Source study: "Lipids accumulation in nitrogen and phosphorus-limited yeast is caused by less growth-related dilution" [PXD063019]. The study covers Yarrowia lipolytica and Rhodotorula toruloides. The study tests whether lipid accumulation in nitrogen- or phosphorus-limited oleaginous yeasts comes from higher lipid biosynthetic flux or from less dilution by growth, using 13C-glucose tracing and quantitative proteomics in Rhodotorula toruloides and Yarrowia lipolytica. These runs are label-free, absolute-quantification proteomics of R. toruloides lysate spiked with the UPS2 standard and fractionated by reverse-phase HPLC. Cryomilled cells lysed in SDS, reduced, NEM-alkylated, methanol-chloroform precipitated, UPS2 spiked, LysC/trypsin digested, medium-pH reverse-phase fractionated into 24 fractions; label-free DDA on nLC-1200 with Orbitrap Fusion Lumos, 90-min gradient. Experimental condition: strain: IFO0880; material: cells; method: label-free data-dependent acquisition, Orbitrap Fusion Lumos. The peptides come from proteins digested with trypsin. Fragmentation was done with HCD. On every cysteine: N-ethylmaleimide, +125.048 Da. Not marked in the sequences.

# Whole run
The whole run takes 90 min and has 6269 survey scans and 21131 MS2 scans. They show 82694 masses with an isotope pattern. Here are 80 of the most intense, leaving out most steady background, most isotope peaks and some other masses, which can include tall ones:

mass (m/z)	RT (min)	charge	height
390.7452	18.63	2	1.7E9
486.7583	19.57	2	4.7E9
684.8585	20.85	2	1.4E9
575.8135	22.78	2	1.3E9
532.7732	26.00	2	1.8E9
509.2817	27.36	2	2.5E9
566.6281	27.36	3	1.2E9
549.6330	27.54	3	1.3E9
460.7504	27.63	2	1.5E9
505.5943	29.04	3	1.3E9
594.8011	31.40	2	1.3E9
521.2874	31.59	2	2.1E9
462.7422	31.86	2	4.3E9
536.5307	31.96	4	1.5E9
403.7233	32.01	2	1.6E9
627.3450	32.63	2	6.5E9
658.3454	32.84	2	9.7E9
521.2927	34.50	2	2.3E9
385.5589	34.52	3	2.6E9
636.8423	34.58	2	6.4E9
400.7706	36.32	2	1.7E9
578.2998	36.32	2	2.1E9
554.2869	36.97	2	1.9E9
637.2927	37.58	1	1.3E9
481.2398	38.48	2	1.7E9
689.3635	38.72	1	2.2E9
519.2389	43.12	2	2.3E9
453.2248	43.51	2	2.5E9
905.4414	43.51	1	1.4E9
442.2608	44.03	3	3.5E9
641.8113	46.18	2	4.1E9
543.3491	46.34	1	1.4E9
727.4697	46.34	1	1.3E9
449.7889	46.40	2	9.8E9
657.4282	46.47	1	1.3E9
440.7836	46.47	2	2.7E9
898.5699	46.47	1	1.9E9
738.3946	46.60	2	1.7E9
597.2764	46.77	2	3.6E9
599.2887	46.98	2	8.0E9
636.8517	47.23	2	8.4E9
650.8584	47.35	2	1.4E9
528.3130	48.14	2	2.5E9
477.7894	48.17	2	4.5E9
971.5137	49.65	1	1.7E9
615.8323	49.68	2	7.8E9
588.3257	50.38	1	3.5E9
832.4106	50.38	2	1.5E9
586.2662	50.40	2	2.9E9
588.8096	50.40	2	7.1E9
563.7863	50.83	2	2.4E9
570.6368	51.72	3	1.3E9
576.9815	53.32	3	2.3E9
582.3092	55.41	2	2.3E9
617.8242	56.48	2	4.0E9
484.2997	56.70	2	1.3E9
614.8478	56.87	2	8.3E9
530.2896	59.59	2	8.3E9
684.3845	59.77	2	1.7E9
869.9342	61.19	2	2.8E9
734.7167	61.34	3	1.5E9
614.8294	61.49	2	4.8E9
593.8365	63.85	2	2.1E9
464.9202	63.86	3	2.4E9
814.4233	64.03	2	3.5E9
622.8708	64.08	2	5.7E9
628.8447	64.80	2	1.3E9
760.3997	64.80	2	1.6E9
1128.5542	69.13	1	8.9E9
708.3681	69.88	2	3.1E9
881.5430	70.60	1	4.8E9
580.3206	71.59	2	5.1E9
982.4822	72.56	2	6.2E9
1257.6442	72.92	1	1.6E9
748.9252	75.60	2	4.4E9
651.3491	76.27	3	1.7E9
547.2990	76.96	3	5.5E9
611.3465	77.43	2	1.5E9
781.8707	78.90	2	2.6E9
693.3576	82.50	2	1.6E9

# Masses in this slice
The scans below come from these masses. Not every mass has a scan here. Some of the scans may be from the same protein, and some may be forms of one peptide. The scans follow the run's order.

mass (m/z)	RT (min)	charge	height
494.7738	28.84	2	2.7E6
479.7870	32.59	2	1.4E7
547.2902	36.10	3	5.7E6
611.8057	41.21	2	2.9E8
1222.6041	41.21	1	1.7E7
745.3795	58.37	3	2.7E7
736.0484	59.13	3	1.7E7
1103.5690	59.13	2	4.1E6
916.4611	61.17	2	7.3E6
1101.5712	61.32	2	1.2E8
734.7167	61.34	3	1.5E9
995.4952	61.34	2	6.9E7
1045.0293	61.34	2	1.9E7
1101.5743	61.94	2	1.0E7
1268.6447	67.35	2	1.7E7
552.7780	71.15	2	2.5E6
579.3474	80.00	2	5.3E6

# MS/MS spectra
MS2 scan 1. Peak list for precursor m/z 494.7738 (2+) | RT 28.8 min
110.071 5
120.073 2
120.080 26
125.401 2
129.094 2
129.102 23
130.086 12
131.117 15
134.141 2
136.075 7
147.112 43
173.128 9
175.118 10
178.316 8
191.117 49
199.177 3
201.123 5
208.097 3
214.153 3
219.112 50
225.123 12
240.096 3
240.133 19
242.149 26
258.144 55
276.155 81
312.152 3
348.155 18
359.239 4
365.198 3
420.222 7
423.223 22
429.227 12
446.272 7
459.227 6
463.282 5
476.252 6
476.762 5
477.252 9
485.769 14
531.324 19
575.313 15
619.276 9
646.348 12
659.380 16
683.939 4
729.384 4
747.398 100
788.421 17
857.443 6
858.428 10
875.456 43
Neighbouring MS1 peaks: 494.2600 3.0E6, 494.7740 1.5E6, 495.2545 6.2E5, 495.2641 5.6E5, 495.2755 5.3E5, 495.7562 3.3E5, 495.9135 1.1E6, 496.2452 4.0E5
Fragment ions:
175.12 → y1
214.15 → a2
225.12 → b2-NH3
242.15 → b2
359.24 → y3
365.20 → y7-H2O++
429.23 → y8-H2O++
446.27 → y4
485.77 → parent-H2O++
575.31 → y5
646.35 → y6
729.38 → y7-H2O
747.40 → y7
857.44 → y8-H2O
858.43 → y8-NH3
875.46 → y8
Assignment: LQTAESALR [near certain, 99%]
From: Sister chromatid cohesion protein (FGENESH: predicted gene_14.261, A0A0K3CQW4)

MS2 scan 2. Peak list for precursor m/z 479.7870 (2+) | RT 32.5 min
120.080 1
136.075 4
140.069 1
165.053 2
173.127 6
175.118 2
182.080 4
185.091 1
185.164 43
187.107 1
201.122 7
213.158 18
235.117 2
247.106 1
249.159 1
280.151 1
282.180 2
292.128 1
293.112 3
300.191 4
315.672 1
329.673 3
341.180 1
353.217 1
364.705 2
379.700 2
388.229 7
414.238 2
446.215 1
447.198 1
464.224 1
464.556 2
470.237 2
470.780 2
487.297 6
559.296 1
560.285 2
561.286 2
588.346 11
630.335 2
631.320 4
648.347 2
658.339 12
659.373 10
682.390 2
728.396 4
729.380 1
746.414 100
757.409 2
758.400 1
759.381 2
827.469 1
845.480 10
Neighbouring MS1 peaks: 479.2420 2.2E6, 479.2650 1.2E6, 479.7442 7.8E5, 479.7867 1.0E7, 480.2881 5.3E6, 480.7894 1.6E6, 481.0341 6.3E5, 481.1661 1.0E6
Fragment ions:
173.13 → int. TV-CO
175.12 → y1
185.16 → a2
187.11 → int. VS
201.12 → int. TV
213.16 → b2
282.18 → b3-H2O
300.19 → b3
353.22 → b4-H2O
364.71 → y8-H2O++
388.23 → y4
414.24 → y9-H2O++
470.78 → parent-H2O++
487.30 → y5
588.35 → y6
728.40 → y8-H2O
729.38 → y8-NH3
746.41 → y8
827.47 → y9-H2O
845.48 → y9
Assignment: IVSATVGGVR [near certain, 99%]
From: Sister chromatid cohesion protein (FGENESH: predicted gene_14.261, A0A0K3CQW4)

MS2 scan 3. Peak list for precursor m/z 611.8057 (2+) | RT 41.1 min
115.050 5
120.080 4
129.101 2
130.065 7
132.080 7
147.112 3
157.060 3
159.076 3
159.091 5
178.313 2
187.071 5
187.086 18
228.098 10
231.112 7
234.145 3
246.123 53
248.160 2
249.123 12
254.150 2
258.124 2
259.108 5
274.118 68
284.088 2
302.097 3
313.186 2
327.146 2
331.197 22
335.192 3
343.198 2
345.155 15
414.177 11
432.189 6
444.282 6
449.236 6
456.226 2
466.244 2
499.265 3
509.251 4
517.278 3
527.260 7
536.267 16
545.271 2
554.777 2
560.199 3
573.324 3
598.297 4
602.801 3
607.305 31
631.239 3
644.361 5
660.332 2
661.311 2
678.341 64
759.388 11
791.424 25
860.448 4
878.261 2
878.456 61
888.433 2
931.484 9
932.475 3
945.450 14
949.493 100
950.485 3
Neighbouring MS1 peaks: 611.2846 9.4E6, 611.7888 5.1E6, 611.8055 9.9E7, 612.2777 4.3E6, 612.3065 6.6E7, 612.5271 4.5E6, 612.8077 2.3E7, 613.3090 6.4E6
Fragment ions:
129.10 → y1-H2O
147.11 → y1
159.08 → int. AS
159.09 → imm(W)
246.12 → a2
248.16 → y2
258.12 → int. WA
274.12 → b2
327.15 → b3-H2O
335.19 → y3
343.20 → int. ASLA
345.16 → b3
414.18 → b4-H2O
432.19 → b4
449.24 → y4
466.24 → y10-H2O++
517.28 → a5
527.26 → b5-H2O
536.27 → y5
545.27 → b5
598.30 → b6-H2O
602.80 → parent-H2O++
607.31 → y6
660.33 → y7-H2O
661.31 → y7-NH3
678.34 → y7
791.42 → y8
860.45 → y9-H2O
878.46 → y9
931.48 → y10-H2O
932.48 → y10-NH3
949.49 → y10
Assignment: SWASLAASNSTK [near certain, 99%]
From: BY PROTMAP: gi|472583233|gb|EMS20876.1| RAN protein binding protein [Rhodosporidium toruloides NP11] gi|647402642|emb|CDR48855.1| RHTO0S21e00298g1_1 [Rhodosporidium toruloides] (FGENESH: predicted gene_9.103, A0A0K3CNZ3)

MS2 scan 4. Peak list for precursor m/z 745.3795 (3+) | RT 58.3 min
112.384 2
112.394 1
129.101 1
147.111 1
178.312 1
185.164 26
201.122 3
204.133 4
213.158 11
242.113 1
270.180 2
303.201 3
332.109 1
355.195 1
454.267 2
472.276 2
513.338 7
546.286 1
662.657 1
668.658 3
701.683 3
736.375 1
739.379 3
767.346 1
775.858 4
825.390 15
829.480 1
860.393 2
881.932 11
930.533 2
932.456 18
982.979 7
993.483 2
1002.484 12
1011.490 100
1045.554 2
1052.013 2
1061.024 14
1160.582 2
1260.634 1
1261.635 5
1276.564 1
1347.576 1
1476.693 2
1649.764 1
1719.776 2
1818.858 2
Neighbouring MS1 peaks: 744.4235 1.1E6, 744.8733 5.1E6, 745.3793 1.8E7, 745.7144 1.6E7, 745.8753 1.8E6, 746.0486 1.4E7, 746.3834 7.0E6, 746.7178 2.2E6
Fragment ions:
129.10 → y1-H2O
147.11 → y1
185.16 → a2
201.12 → int. TV
204.13 → y2
213.16 → b2
270.18 → b3
303.20 → y3
454.27 → b5-H2O
472.28 → b5
546.29 → y5
739.38 → parent-H2O+++
767.35 → y13-NH3++
775.86 → y13++
825.39 → y14++
881.93 → y15++
932.46 → y16++
982.98 → y17++
1002.48 → y18-H2O++
1011.49 → y18++
1052.01 → y19-H2O++
1061.02 → y19++
1649.76 → y14
Assignment: IVGTTIVW[+31.9898]EGERDTVNEVGK [likely, 75%]
From: GDP-mannose 4,6 dehydratase (AAT19DRAFT_10989, A0A2S9ZYL1), if the peptide is right

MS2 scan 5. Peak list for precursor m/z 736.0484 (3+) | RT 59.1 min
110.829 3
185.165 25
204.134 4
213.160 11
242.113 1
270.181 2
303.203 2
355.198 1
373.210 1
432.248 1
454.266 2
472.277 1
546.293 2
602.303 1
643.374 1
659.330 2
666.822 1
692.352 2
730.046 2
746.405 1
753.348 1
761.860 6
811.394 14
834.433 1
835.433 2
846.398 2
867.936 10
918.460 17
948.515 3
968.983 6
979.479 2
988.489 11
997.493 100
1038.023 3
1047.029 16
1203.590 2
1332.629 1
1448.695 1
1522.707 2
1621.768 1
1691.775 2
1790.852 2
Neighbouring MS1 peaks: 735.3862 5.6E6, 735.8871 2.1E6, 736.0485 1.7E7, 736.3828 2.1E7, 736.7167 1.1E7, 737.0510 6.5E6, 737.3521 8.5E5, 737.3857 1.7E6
Fragment ions:
185.17 → a2
204.13 → y2
213.16 → b2
270.18 → b3
303.20 → y3
373.21 → int. GTTI
432.25 → y4
454.27 → b5-H2O
472.28 → b5
546.29 → y5
602.30 → y11++
666.82 → y12++
730.05 → parent-H2O+++
746.41 → y7
753.35 → y13-NH3++
761.86 → y13++
811.39 → y14++
867.94 → y15++
918.46 → y16++
968.98 → y17++
988.49 → y18-H2O++
997.49 → y18++
1038.02 → y19-H2O++
1047.03 → y19++
1203.59 → y11
1332.63 → y12
1522.71 → y13
1621.77 → y14
Assignment: IVGTTIVW[+3.9949]EGERDTVNEVGK [very likely, 90%]
From: GDP-mannose 4,6 dehydratase (AAT19DRAFT_10989, A0A2S9ZYL1)

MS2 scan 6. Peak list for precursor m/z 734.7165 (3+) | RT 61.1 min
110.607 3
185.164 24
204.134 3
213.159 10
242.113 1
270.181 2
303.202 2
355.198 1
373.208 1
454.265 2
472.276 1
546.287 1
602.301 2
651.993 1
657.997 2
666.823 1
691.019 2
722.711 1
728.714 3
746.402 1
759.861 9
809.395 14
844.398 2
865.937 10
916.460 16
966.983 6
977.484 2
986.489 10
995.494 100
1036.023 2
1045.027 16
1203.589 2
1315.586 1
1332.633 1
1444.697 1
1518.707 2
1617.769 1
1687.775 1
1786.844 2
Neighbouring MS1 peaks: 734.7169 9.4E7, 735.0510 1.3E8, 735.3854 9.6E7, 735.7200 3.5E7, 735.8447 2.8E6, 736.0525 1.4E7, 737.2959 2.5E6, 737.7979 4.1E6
Against scan 5, the neutral mass is about 4.00 Da lighter. Recurring here: that scan's y2, y3, y5, y7, y11, y11++, y12 and y12++. Shifted by that mass, divided by the ion's charge: scan 5's y13 to 1518.71, y13++ to 759.86, y14 to 1617.77, y14++ to 809.40, y15++ to 865.94.
Fragment ions:
185.16 → a2
204.13 → y2
213.16 → b2
270.18 → b3
303.20 → y3
373.21 → int. GTTI
454.27 → b5-H2O
472.28 → b5
546.29 → y5
602.30 → y11++
666.82 → y12++
728.71 → parent-H2O+++
746.40 → y7
759.86 → y13++
809.40 → y14++
844.40 → y8-NH3
865.94 → y15++
916.46 → y16++
966.98 → y17++
986.49 → y18-H2O++
995.49 → y18++
1036.02 → y19-H2O++
1045.03 → y19++
1203.59 → y11
1332.63 → y12
1518.71 → y13
1617.77 → y14
Assignment: IVGTTIVWEGERDTVNEVGK [near certain, 99%]
From: GDP-mannose 4,6 dehydratase (AAT19DRAFT_10989, A0A2S9ZYL1)

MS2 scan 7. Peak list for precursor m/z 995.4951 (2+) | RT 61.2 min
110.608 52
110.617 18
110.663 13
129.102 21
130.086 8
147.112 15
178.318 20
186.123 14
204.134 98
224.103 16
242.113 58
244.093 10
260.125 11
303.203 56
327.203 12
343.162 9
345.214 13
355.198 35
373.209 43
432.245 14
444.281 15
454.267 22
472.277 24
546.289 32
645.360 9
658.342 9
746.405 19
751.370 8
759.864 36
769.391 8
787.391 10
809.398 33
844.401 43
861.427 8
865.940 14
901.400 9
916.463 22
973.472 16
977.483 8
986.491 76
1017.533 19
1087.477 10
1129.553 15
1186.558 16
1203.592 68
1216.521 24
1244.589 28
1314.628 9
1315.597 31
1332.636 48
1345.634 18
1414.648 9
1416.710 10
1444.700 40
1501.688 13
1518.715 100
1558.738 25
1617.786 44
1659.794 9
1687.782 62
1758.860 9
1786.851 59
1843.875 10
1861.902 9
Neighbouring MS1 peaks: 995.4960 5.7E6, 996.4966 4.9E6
Relative to scan 6, the neutral mass is about 212.15 Da lighter. The two peak together, so the shorter may have broken off the longer in the ion source. Recurring here: scan 6's y11, y12, y13, y13++, y14, y14++, y15++ and y16++. Shifted by that mass: scan 6's b5 to 260.13 (b3 here).
Fragment ions:
129.10 → y1-H2O
130.09 → y1-NH3
147.11 → y1
186.12 → y2-H2O
204.13 → y2
242.11 → b3-H2O
244.09 → int. NE
260.13 → b3
303.20 → y3
343.16 → int. VNE
345.21 → a4
355.20 → b4-H2O
373.21 → b4
432.25 → y4
444.28 → a5
454.27 → b5-H2O
472.28 → b5
546.29 → y5
645.36 → y6
746.41 → y7
759.86 → y13++
769.39 → b7-H2O
787.39 → b7
809.40 → y14++
844.40 → b15++
861.43 → y8
865.94 → y15++
916.46 → y16++
973.47 → b9
986.49 → parent-H2O++
1017.53 → y9
1129.55 → b10
1186.56 → y11-NH3
1203.59 → y11
1244.59 → b11
1314.63 → y12-H2O
1315.60 → y12-NH3
1332.64 → y12
1345.63 → b12
1416.71 → a13
1444.70 → b13
1501.69 → y13-NH3
1518.72 → y13
1558.74 → b14
1617.79 → y14
1659.79 → a15
1687.78 → b15
1758.86 → a16
1786.85 → b16
1843.88 → b17
Assignment: GTTIVWEGERDTVNEVGK [near certain, 99%]
From: GDP-mannose 4,6 dehydratase (AAT19DRAFT_10989, A0A2S9ZYL1)

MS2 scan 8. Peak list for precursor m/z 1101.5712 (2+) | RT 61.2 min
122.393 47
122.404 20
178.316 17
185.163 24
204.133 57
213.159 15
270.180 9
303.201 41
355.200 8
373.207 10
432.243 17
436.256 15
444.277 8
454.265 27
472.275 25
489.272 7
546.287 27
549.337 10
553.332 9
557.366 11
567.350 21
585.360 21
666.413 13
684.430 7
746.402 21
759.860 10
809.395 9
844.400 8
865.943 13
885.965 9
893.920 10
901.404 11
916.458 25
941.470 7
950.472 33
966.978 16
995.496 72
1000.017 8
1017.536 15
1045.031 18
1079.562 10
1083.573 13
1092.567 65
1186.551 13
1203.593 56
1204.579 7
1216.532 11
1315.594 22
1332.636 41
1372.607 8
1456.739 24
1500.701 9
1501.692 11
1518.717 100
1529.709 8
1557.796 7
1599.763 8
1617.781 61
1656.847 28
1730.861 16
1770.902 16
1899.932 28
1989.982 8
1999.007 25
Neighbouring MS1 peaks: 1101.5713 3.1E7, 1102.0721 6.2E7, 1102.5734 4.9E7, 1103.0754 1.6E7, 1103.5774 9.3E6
Same neutral mass as scan 6, at another charge and at about the same time. Shared peaks include scan 6's y13++, y14, y14++, y15++, y16++, y17++, y18++ and y19++.
Fragment ions:
185.16 → a2
204.13 → y2
213.16 → b2
270.18 → b3
303.20 → y3
373.21 → int. GTTI
432.24 → y4
444.28 → a5
454.27 → b5-H2O
472.28 → b5
546.29 → y5
557.37 → a6
567.35 → b6-H2O
585.36 → b6
666.41 → b7-H2O
684.43 → b7
746.40 → y7
759.86 → y13++
809.40 → y14++
844.40 → y8-NH3
865.94 → y15++
916.46 → y16++
941.47 → b17-H2O++
950.47 → b17++
966.98 → y17++
995.50 → y18++
1000.02 → b18++
1017.54 → y9
1045.03 → y19++
1092.57 → parent-H2O++
1203.59 → y11
1315.59 → y12-NH3
1332.64 → y12
1456.74 → b13
1500.70 → y13-H2O
1501.69 → y13-NH3
1518.72 → y13
1557.80 → b14
1599.76 → y14-H2O
1617.78 → y14
1656.85 → b15
1730.86 → y15
1770.90 → b16
1899.93 → b17
1989.98 → y18
1999.01 → b18
Assignment: IVGTTIVWEGERDTVNEVGK [near certain, 99%]
From: GDP-mannose 4,6 dehydratase (AAT19DRAFT_10989, A0A2S9ZYL1)

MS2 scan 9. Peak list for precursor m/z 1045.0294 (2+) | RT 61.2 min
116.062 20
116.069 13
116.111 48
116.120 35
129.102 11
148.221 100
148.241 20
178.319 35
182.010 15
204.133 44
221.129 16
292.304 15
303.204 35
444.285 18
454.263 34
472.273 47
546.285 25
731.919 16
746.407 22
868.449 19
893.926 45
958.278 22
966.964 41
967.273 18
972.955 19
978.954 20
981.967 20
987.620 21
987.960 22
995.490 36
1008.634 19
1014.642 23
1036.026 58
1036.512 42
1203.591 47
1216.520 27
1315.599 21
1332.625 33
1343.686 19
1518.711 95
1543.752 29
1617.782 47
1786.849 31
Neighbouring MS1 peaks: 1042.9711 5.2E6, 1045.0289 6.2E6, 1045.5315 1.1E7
Against scan 7, this peptide measures about 99.07 Da heavier. The two peak together, so the shorter may have broken off the longer in the ion source. Recurring here: that scan's y2, y3, y5, y7, y11, y12, y13 and y14. Moved by the same mass, divided by the ion's charge: that scan's b4 to 472.27 (b5 here), b13 to 1543.75 (b14 here), b15 to 1786.85 (b16 here), b15++ to 893.93 (b16++ here).
Fragment ions:
129.10 → a2
204.13 → y2
303.20 → y3
454.26 → b5-H2O
472.27 → b5
546.29 → y5
746.41 → y7
868.45 → b8-H2O
893.93 → b16++
995.49 → y18++
1036.03 → parent-H2O++
1036.51 → parent-NH3++
1203.59 → y11
1315.60 → y12-NH3
1332.63 → y12
1518.71 → y13
1543.75 → b14
1617.78 → y14
1786.85 → b16
Assignment: VGTTIVWEGERDTVNEVGK [near certain, 99%]
From: GDP-mannose 4,6 dehydratase (AAT19DRAFT_10989, A0A2S9ZYL1)

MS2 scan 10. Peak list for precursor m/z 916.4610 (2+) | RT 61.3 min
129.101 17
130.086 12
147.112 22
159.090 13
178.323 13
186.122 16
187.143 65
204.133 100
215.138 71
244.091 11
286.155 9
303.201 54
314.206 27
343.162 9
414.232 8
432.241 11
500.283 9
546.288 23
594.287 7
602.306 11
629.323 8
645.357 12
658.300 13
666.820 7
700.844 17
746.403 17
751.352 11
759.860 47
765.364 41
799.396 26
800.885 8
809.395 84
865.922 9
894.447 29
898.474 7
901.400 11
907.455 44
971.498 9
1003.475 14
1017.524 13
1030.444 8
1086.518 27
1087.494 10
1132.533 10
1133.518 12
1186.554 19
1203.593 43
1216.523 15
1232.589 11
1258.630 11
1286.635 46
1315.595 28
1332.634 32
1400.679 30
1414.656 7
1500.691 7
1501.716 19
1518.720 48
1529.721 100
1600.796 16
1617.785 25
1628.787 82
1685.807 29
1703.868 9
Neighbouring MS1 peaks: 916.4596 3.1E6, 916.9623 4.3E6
Compared with scan 7, the neutral mass is about 158.07 Da lighter. Recurring here: scan 7's y7, y9, y11, y12, y13, y13++, y14 and y14++. Shifted by that mass: that scan's b4 to 215.14 (b2 here), b5 to 314.21 (b3 here), b7 to 629.32 (b5 here), b10 to 971.50 (b8 here), b11 to 1086.52 (b9 here).
Fragment ions:
129.10 → y1-H2O
130.09 → y1-NH3
147.11 → y1
159.09 → imm(W)
186.12 → y2-H2O
187.14 → a2
204.13 → y2
215.14 → b2
244.09 → int. NE
286.16 → int. VW
303.20 → y3
314.21 → b3
343.16 → int. VNE
414.23 → y4-H2O
432.24 → y4
500.28 → b4
546.29 → y5
594.29 → b10++
602.31 → y11++
629.32 → b5
645.36 → y6
658.30 → y12-NH3++
666.82 → y12++
700.84 → b12++
746.40 → y7
751.35 → y13-NH3++
759.86 → y13++
765.36 → b13++
800.89 → y14-NH3++
809.40 → y14++
907.46 → parent-H2O++
971.50 → b8
1017.52 → y9
1086.52 → b9
1186.55 → y11-NH3
1203.59 → y11
1286.64 → b11
1315.60 → y12-NH3
1332.63 → y12
1400.68 → b12
1500.69 → y13-H2O
1501.72 → a13
1518.72 → y13
1529.72 → b13
1600.80 → a14
1617.79 → y14
1628.79 → b14
1685.81 → b15
Assignment: TIVWEGERDTVNEVGK [near certain, 99%]
From: GDP-mannose 4,6 dehydratase (AAT19DRAFT_10989, A0A2S9ZYL1)

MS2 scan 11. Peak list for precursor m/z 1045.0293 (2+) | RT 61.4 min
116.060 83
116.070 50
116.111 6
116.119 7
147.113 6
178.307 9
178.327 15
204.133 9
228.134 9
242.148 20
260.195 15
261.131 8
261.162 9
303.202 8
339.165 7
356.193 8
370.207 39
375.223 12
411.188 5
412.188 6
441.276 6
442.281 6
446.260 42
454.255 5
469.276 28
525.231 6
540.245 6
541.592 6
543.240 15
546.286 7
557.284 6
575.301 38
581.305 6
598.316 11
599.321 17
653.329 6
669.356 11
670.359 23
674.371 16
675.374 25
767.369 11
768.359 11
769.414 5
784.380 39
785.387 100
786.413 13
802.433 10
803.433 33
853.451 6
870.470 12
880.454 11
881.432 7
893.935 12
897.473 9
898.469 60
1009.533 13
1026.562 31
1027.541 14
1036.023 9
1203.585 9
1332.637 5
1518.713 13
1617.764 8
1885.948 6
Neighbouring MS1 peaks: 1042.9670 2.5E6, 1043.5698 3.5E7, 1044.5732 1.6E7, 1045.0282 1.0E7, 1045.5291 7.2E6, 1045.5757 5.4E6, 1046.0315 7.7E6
The same precursor as scan 9 and at about the same time. Shared peaks include that scan's b16++, y2, y3, y5, y11, y12, y13 and y14.
Fragment ions:
147.11 → y1
204.13 → y2
303.20 → y3
546.29 → y5
893.94 → b16++
1036.02 → parent-H2O++
1203.59 → y11
1332.64 → y12
1518.71 → y13
1617.76 → y14
1885.95 → b17
Assignment: VGTTIVWEGERDTVNEVGK [very likely, 85%]
From: GDP-mannose 4,6 dehydratase (AAT19DRAFT_10989, A0A2S9ZYL1)

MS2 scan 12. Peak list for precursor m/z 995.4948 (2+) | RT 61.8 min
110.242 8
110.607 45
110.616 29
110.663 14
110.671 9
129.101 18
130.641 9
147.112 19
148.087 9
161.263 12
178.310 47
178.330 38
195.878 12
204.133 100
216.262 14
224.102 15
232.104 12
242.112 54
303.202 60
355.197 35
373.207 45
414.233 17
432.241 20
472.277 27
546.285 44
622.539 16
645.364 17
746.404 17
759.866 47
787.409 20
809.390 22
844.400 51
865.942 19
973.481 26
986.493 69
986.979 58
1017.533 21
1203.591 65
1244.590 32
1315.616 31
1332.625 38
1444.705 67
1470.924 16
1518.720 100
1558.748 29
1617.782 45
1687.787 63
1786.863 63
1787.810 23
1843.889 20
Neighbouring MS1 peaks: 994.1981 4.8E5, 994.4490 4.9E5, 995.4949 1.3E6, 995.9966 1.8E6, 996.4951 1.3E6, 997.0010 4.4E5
The same precursor as scan 7. Recurring here: that scan's y9, y11, y12, y13, y13++, y14, y14++ and y15++.
Fragment ions:
129.10 → y1-H2O
147.11 → y1
204.13 → y2
242.11 → b3-H2O
303.20 → y3
355.20 → b4-H2O
373.21 → b4
414.23 → y4-H2O
432.24 → y4
472.28 → b5
546.29 → y5
645.36 → y6
746.40 → y7
759.87 → y13++
787.41 → b7
809.39 → y14++
844.40 → b15++
865.94 → y15++
973.48 → b9
986.49 → parent-H2O++
986.98 → parent-NH3++
1017.53 → y9
1203.59 → y11
1244.59 → b11
1315.62 → y12-NH3
1332.63 → y12
1444.71 → b13
1518.72 → y13
1558.75 → b14
1617.78 → y14
1687.79 → b15
1786.86 → b16
1843.89 → b17
Assignment: GTTIVWEGERDTVNEVGK [near certain, 99%]
From: GDP-mannose 4,6 dehydratase (AAT19DRAFT_10989, A0A2S9ZYL1)

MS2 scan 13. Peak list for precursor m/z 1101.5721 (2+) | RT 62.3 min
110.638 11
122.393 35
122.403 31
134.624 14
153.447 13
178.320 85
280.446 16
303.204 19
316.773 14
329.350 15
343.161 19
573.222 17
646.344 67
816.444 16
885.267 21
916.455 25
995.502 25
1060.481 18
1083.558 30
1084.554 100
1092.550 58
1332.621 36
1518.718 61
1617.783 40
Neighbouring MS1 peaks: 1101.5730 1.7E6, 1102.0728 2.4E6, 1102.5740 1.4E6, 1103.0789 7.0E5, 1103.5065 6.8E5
The same precursor as scan 8. Recurring here: that scan's y3, y12, y13, y14, y16++ and y18++.
Fragment ions:
303.20 → y3
343.16 → int. VNE
916.46 → y16++
995.50 → y18++
1092.55 → parent-H2O++
1332.62 → y12
1518.72 → y13
1617.78 → y14
Assignment: IVGTTIVWEGERDTVNEVGK [very likely, 90%]
From: GDP-mannose 4,6 dehydratase (AAT19DRAFT_10989, A0A2S9ZYL1)

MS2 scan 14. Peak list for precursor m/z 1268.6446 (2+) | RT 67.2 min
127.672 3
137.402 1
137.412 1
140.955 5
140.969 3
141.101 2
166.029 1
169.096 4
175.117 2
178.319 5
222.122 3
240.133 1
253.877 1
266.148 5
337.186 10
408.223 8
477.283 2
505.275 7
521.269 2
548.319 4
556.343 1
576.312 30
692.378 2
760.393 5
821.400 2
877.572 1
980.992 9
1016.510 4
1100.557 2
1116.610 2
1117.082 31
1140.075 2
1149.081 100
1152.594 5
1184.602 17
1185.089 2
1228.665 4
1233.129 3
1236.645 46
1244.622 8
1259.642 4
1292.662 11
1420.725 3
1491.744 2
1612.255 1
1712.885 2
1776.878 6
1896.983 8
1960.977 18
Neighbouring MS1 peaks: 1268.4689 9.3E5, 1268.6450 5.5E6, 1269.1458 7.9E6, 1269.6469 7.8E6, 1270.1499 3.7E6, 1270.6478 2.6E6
Fragment ions:
141.10 → a2
169.10 → b2
175.12 → y1
222.12 → b3-H2O
240.13 → b3
266.15 → int. PAP
337.19 → b4
477.28 → a6
505.28 → b6
521.27 → int. PPAAPS
548.32 → a7
576.31 → b7
692.38 → y6
760.39 → b9
980.99 → y18++
1016.51 → y19++
1100.56 → y21++
1117.08 → y22-CH4SO++
1140.08 → y22-H2O++
1149.08 → y22++
1152.59 → y23-CH4SO++
1184.60 → y23++
1228.67 → y11-CH4SO
1233.13 → y24++
1236.65 → parent-CH4SO++
1244.62 → b14
1259.64 → parent-H2O++
1292.66 → y11
1420.73 → y12
1491.74 → y13
1712.89 → y16-CH4SO
1776.88 → y16
1896.98 → y18-CH4SO
1960.98 → y18
Assignment: APAPPAAPSPSTAQPQFVESVM[+15.9949]AIR [near certain, 99%]
From: BY PROTMAP: gi|472583233|gb|EMS20876.1| RAN protein binding protein [Rhodosporidium toruloides NP11] gi|647402642|emb|CDR48855.1| RHTO0S21e00298g1_1 [Rhodosporidium toruloides] (FGENESH: predicted gene_9.103, A0A0K3CNZ3)

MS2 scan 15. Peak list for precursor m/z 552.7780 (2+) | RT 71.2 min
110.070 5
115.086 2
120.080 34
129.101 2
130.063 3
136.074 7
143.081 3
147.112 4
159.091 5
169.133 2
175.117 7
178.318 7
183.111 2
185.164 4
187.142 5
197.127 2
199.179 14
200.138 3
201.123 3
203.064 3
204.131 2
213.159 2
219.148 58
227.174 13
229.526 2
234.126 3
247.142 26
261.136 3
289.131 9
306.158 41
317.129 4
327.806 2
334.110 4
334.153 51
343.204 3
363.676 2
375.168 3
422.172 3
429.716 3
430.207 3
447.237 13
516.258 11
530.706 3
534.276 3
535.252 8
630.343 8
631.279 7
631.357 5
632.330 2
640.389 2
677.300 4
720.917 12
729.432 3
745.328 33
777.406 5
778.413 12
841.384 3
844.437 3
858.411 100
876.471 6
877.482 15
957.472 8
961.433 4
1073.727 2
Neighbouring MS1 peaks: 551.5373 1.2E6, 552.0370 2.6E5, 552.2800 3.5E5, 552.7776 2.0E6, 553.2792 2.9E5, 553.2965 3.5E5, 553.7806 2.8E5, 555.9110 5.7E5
Fragment ions:
120.08 → imm(F)
175.12 → y1
185.16 → int. VL-CO
213.16 → int. VL
219.15 → a2
247.14 → b2
429.72 → y6++
516.26 → y3
631.28 → y4
745.33 → y5
841.38 → y6-NH3
858.41 → y6
957.47 → y7
Assignment: FVLNDICR [near certain, 99%]
From: BY PROTMAP: gi|472583233|gb|EMS20876.1| RAN protein binding protein [Rhodosporidium toruloides NP11] gi|647402642|emb|CDR48855.1| RHTO0S21e00298g1_1 [Rhodosporidium toruloides] (FGENESH: predicted gene_9.103, A0A0K3CNZ3)

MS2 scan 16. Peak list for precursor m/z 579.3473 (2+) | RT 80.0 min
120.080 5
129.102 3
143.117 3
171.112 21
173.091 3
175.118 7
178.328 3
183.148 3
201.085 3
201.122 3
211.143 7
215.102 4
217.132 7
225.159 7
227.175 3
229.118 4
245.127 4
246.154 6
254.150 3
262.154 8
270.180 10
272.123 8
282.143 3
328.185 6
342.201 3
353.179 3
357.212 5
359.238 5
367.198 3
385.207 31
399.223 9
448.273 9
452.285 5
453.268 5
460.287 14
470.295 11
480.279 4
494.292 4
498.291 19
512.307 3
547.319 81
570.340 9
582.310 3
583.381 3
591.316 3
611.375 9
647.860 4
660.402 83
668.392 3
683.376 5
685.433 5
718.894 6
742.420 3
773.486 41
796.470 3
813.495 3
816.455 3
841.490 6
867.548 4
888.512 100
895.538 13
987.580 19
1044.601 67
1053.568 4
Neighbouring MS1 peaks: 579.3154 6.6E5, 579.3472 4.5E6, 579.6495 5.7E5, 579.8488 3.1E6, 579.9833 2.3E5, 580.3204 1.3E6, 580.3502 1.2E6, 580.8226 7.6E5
Fragment ions:
143.12 → a2
171.11 → b2
175.12 → y1
201.12 → int. LS
215.10 → int. VD
227.18 → int. LL
229.12 → int. DL
246.15 → y2
270.18 → b3
272.12 → int. GVD
328.19 → int. VDL
342.20 → int. DLL
357.21 → a4
359.24 → y3
367.20 → b4-H2O
385.21 → b4
460.29 → y4
470.30 → a5
480.28 → b5-H2O
494.29 → y9++
498.29 → b5
547.32 → y5
570.34 → parent-H2O++
583.38 → a6
611.38 → b6
660.40 → y6
773.49 → y7
888.51 → y8
987.58 → y9
1044.60 → y10
Assignment: IGVDLLSTIAR [near certain, 99%]
From: Sister chromatid cohesion protein (FGENESH: predicted gene_14.261, A0A0K3CQW4)

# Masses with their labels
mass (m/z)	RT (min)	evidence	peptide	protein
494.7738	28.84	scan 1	LQTAESALR	Sister chromatid cohesion protein (A0A0K3CQW4)
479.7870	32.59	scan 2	IVSATVGGVR	Sister chromatid cohesion protein (A0A0K3CQW4)
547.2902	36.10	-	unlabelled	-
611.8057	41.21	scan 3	SWASLAASNSTK	BY PROTMAP: gi|472583233|gb|EMS20876.1| RAN protein binding protein [Rhodosporidium toruloides NP11] gi|647402642|emb|CDR48855.1| RHTO0S21e00298g1_1 [Rhodosporidium toruloides] (A0A0K3CNZ3)
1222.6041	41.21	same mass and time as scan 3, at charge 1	SWASLAASNSTK	BY PROTMAP: gi|472583233|gb|EMS20876.1| RAN protein binding protein [Rhodosporidium toruloides NP11] gi|647402642|emb|CDR48855.1| RHTO0S21e00298g1_1 [Rhodosporidium toruloides] (A0A0K3CNZ3)
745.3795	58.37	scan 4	IVGTTIVW[+31.9898]EGERDTVNEVGK (uncertain)	GDP-mannose 4,6 dehydratase (A0A2S9ZYL1), if the peptide is right
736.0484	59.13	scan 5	IVGTTIVW[+3.9949]EGERDTVNEVGK	GDP-mannose 4,6 dehydratase (A0A2S9ZYL1)
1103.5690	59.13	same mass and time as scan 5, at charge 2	IVGTTIVW[+3.9949]EGERDTVNEVGK	GDP-mannose 4,6 dehydratase (A0A2S9ZYL1)
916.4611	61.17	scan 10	TIVWEGERDTVNEVGK	GDP-mannose 4,6 dehydratase (A0A2S9ZYL1)
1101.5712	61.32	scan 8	IVGTTIVWEGERDTVNEVGK	GDP-mannose 4,6 dehydratase (A0A2S9ZYL1)
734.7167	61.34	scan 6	IVGTTIVWEGERDTVNEVGK	GDP-mannose 4,6 dehydratase (A0A2S9ZYL1)
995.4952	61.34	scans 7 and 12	GTTIVWEGERDTVNEVGK	GDP-mannose 4,6 dehydratase (A0A2S9ZYL1)
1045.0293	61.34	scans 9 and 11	VGTTIVWEGERDTVNEVGK	GDP-mannose 4,6 dehydratase (A0A2S9ZYL1)
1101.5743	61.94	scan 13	IVGTTIVWEGERDTVNEVGK	GDP-mannose 4,6 dehydratase (A0A2S9ZYL1)
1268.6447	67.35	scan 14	APAPPAAPSPSTAQPQFVESVM[+15.9949]AIR	BY PROTMAP: gi|472583233|gb|EMS20876.1| RAN protein binding protein [Rhodosporidium toruloides NP11] gi|647402642|emb|CDR48855.1| RHTO0S21e00298g1_1 [Rhodosporidium toruloides] (A0A0K3CNZ3)
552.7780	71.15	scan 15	FVLNDICR	BY PROTMAP: gi|472583233|gb|EMS20876.1| RAN protein binding protein [Rhodosporidium toruloides NP11] gi|647402642|emb|CDR48855.1| RHTO0S21e00298g1_1 [Rhodosporidium toruloides] (A0A0K3CNZ3)
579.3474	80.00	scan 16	IGVDLLSTIAR	Sister chromatid cohesion protein (A0A0K3CQW4)

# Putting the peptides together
- Scans 1, 2 and 16: 3 peptides of Sister chromatid cohesion protein (FGENESH: predicted gene_14.261, A0A0K3CQW4). These scans cover residues 310-319, 662-670 and 1725-1735 of its 2042 residues.
- Scans 3, 14 and 15: 3 peptides of BY PROTMAP: gi|472583233|gb|EMS20876.1| RAN protein binding protein [Rhodosporidium toruloides NP11] gi|647402642|emb|CDR48855.1| RHTO0S21e00298g1_1 [Rhodosporidium toruloides] (FGENESH: predicted gene_9.103, A0A0K3CNZ3). These scans cover residues 127-134, 313-324 and 350-374 of its 509 residues.
- Scans 5, 6, 7, 8, 9, 10, 11, 12 and 13: 4 peptides of GDP-mannose 4,6 dehydratase (AAT19DRAFT_10989, A0A2S9ZYL1). These scans cover residues 304-323 of its 393 residues. Scan 4 may belong here too.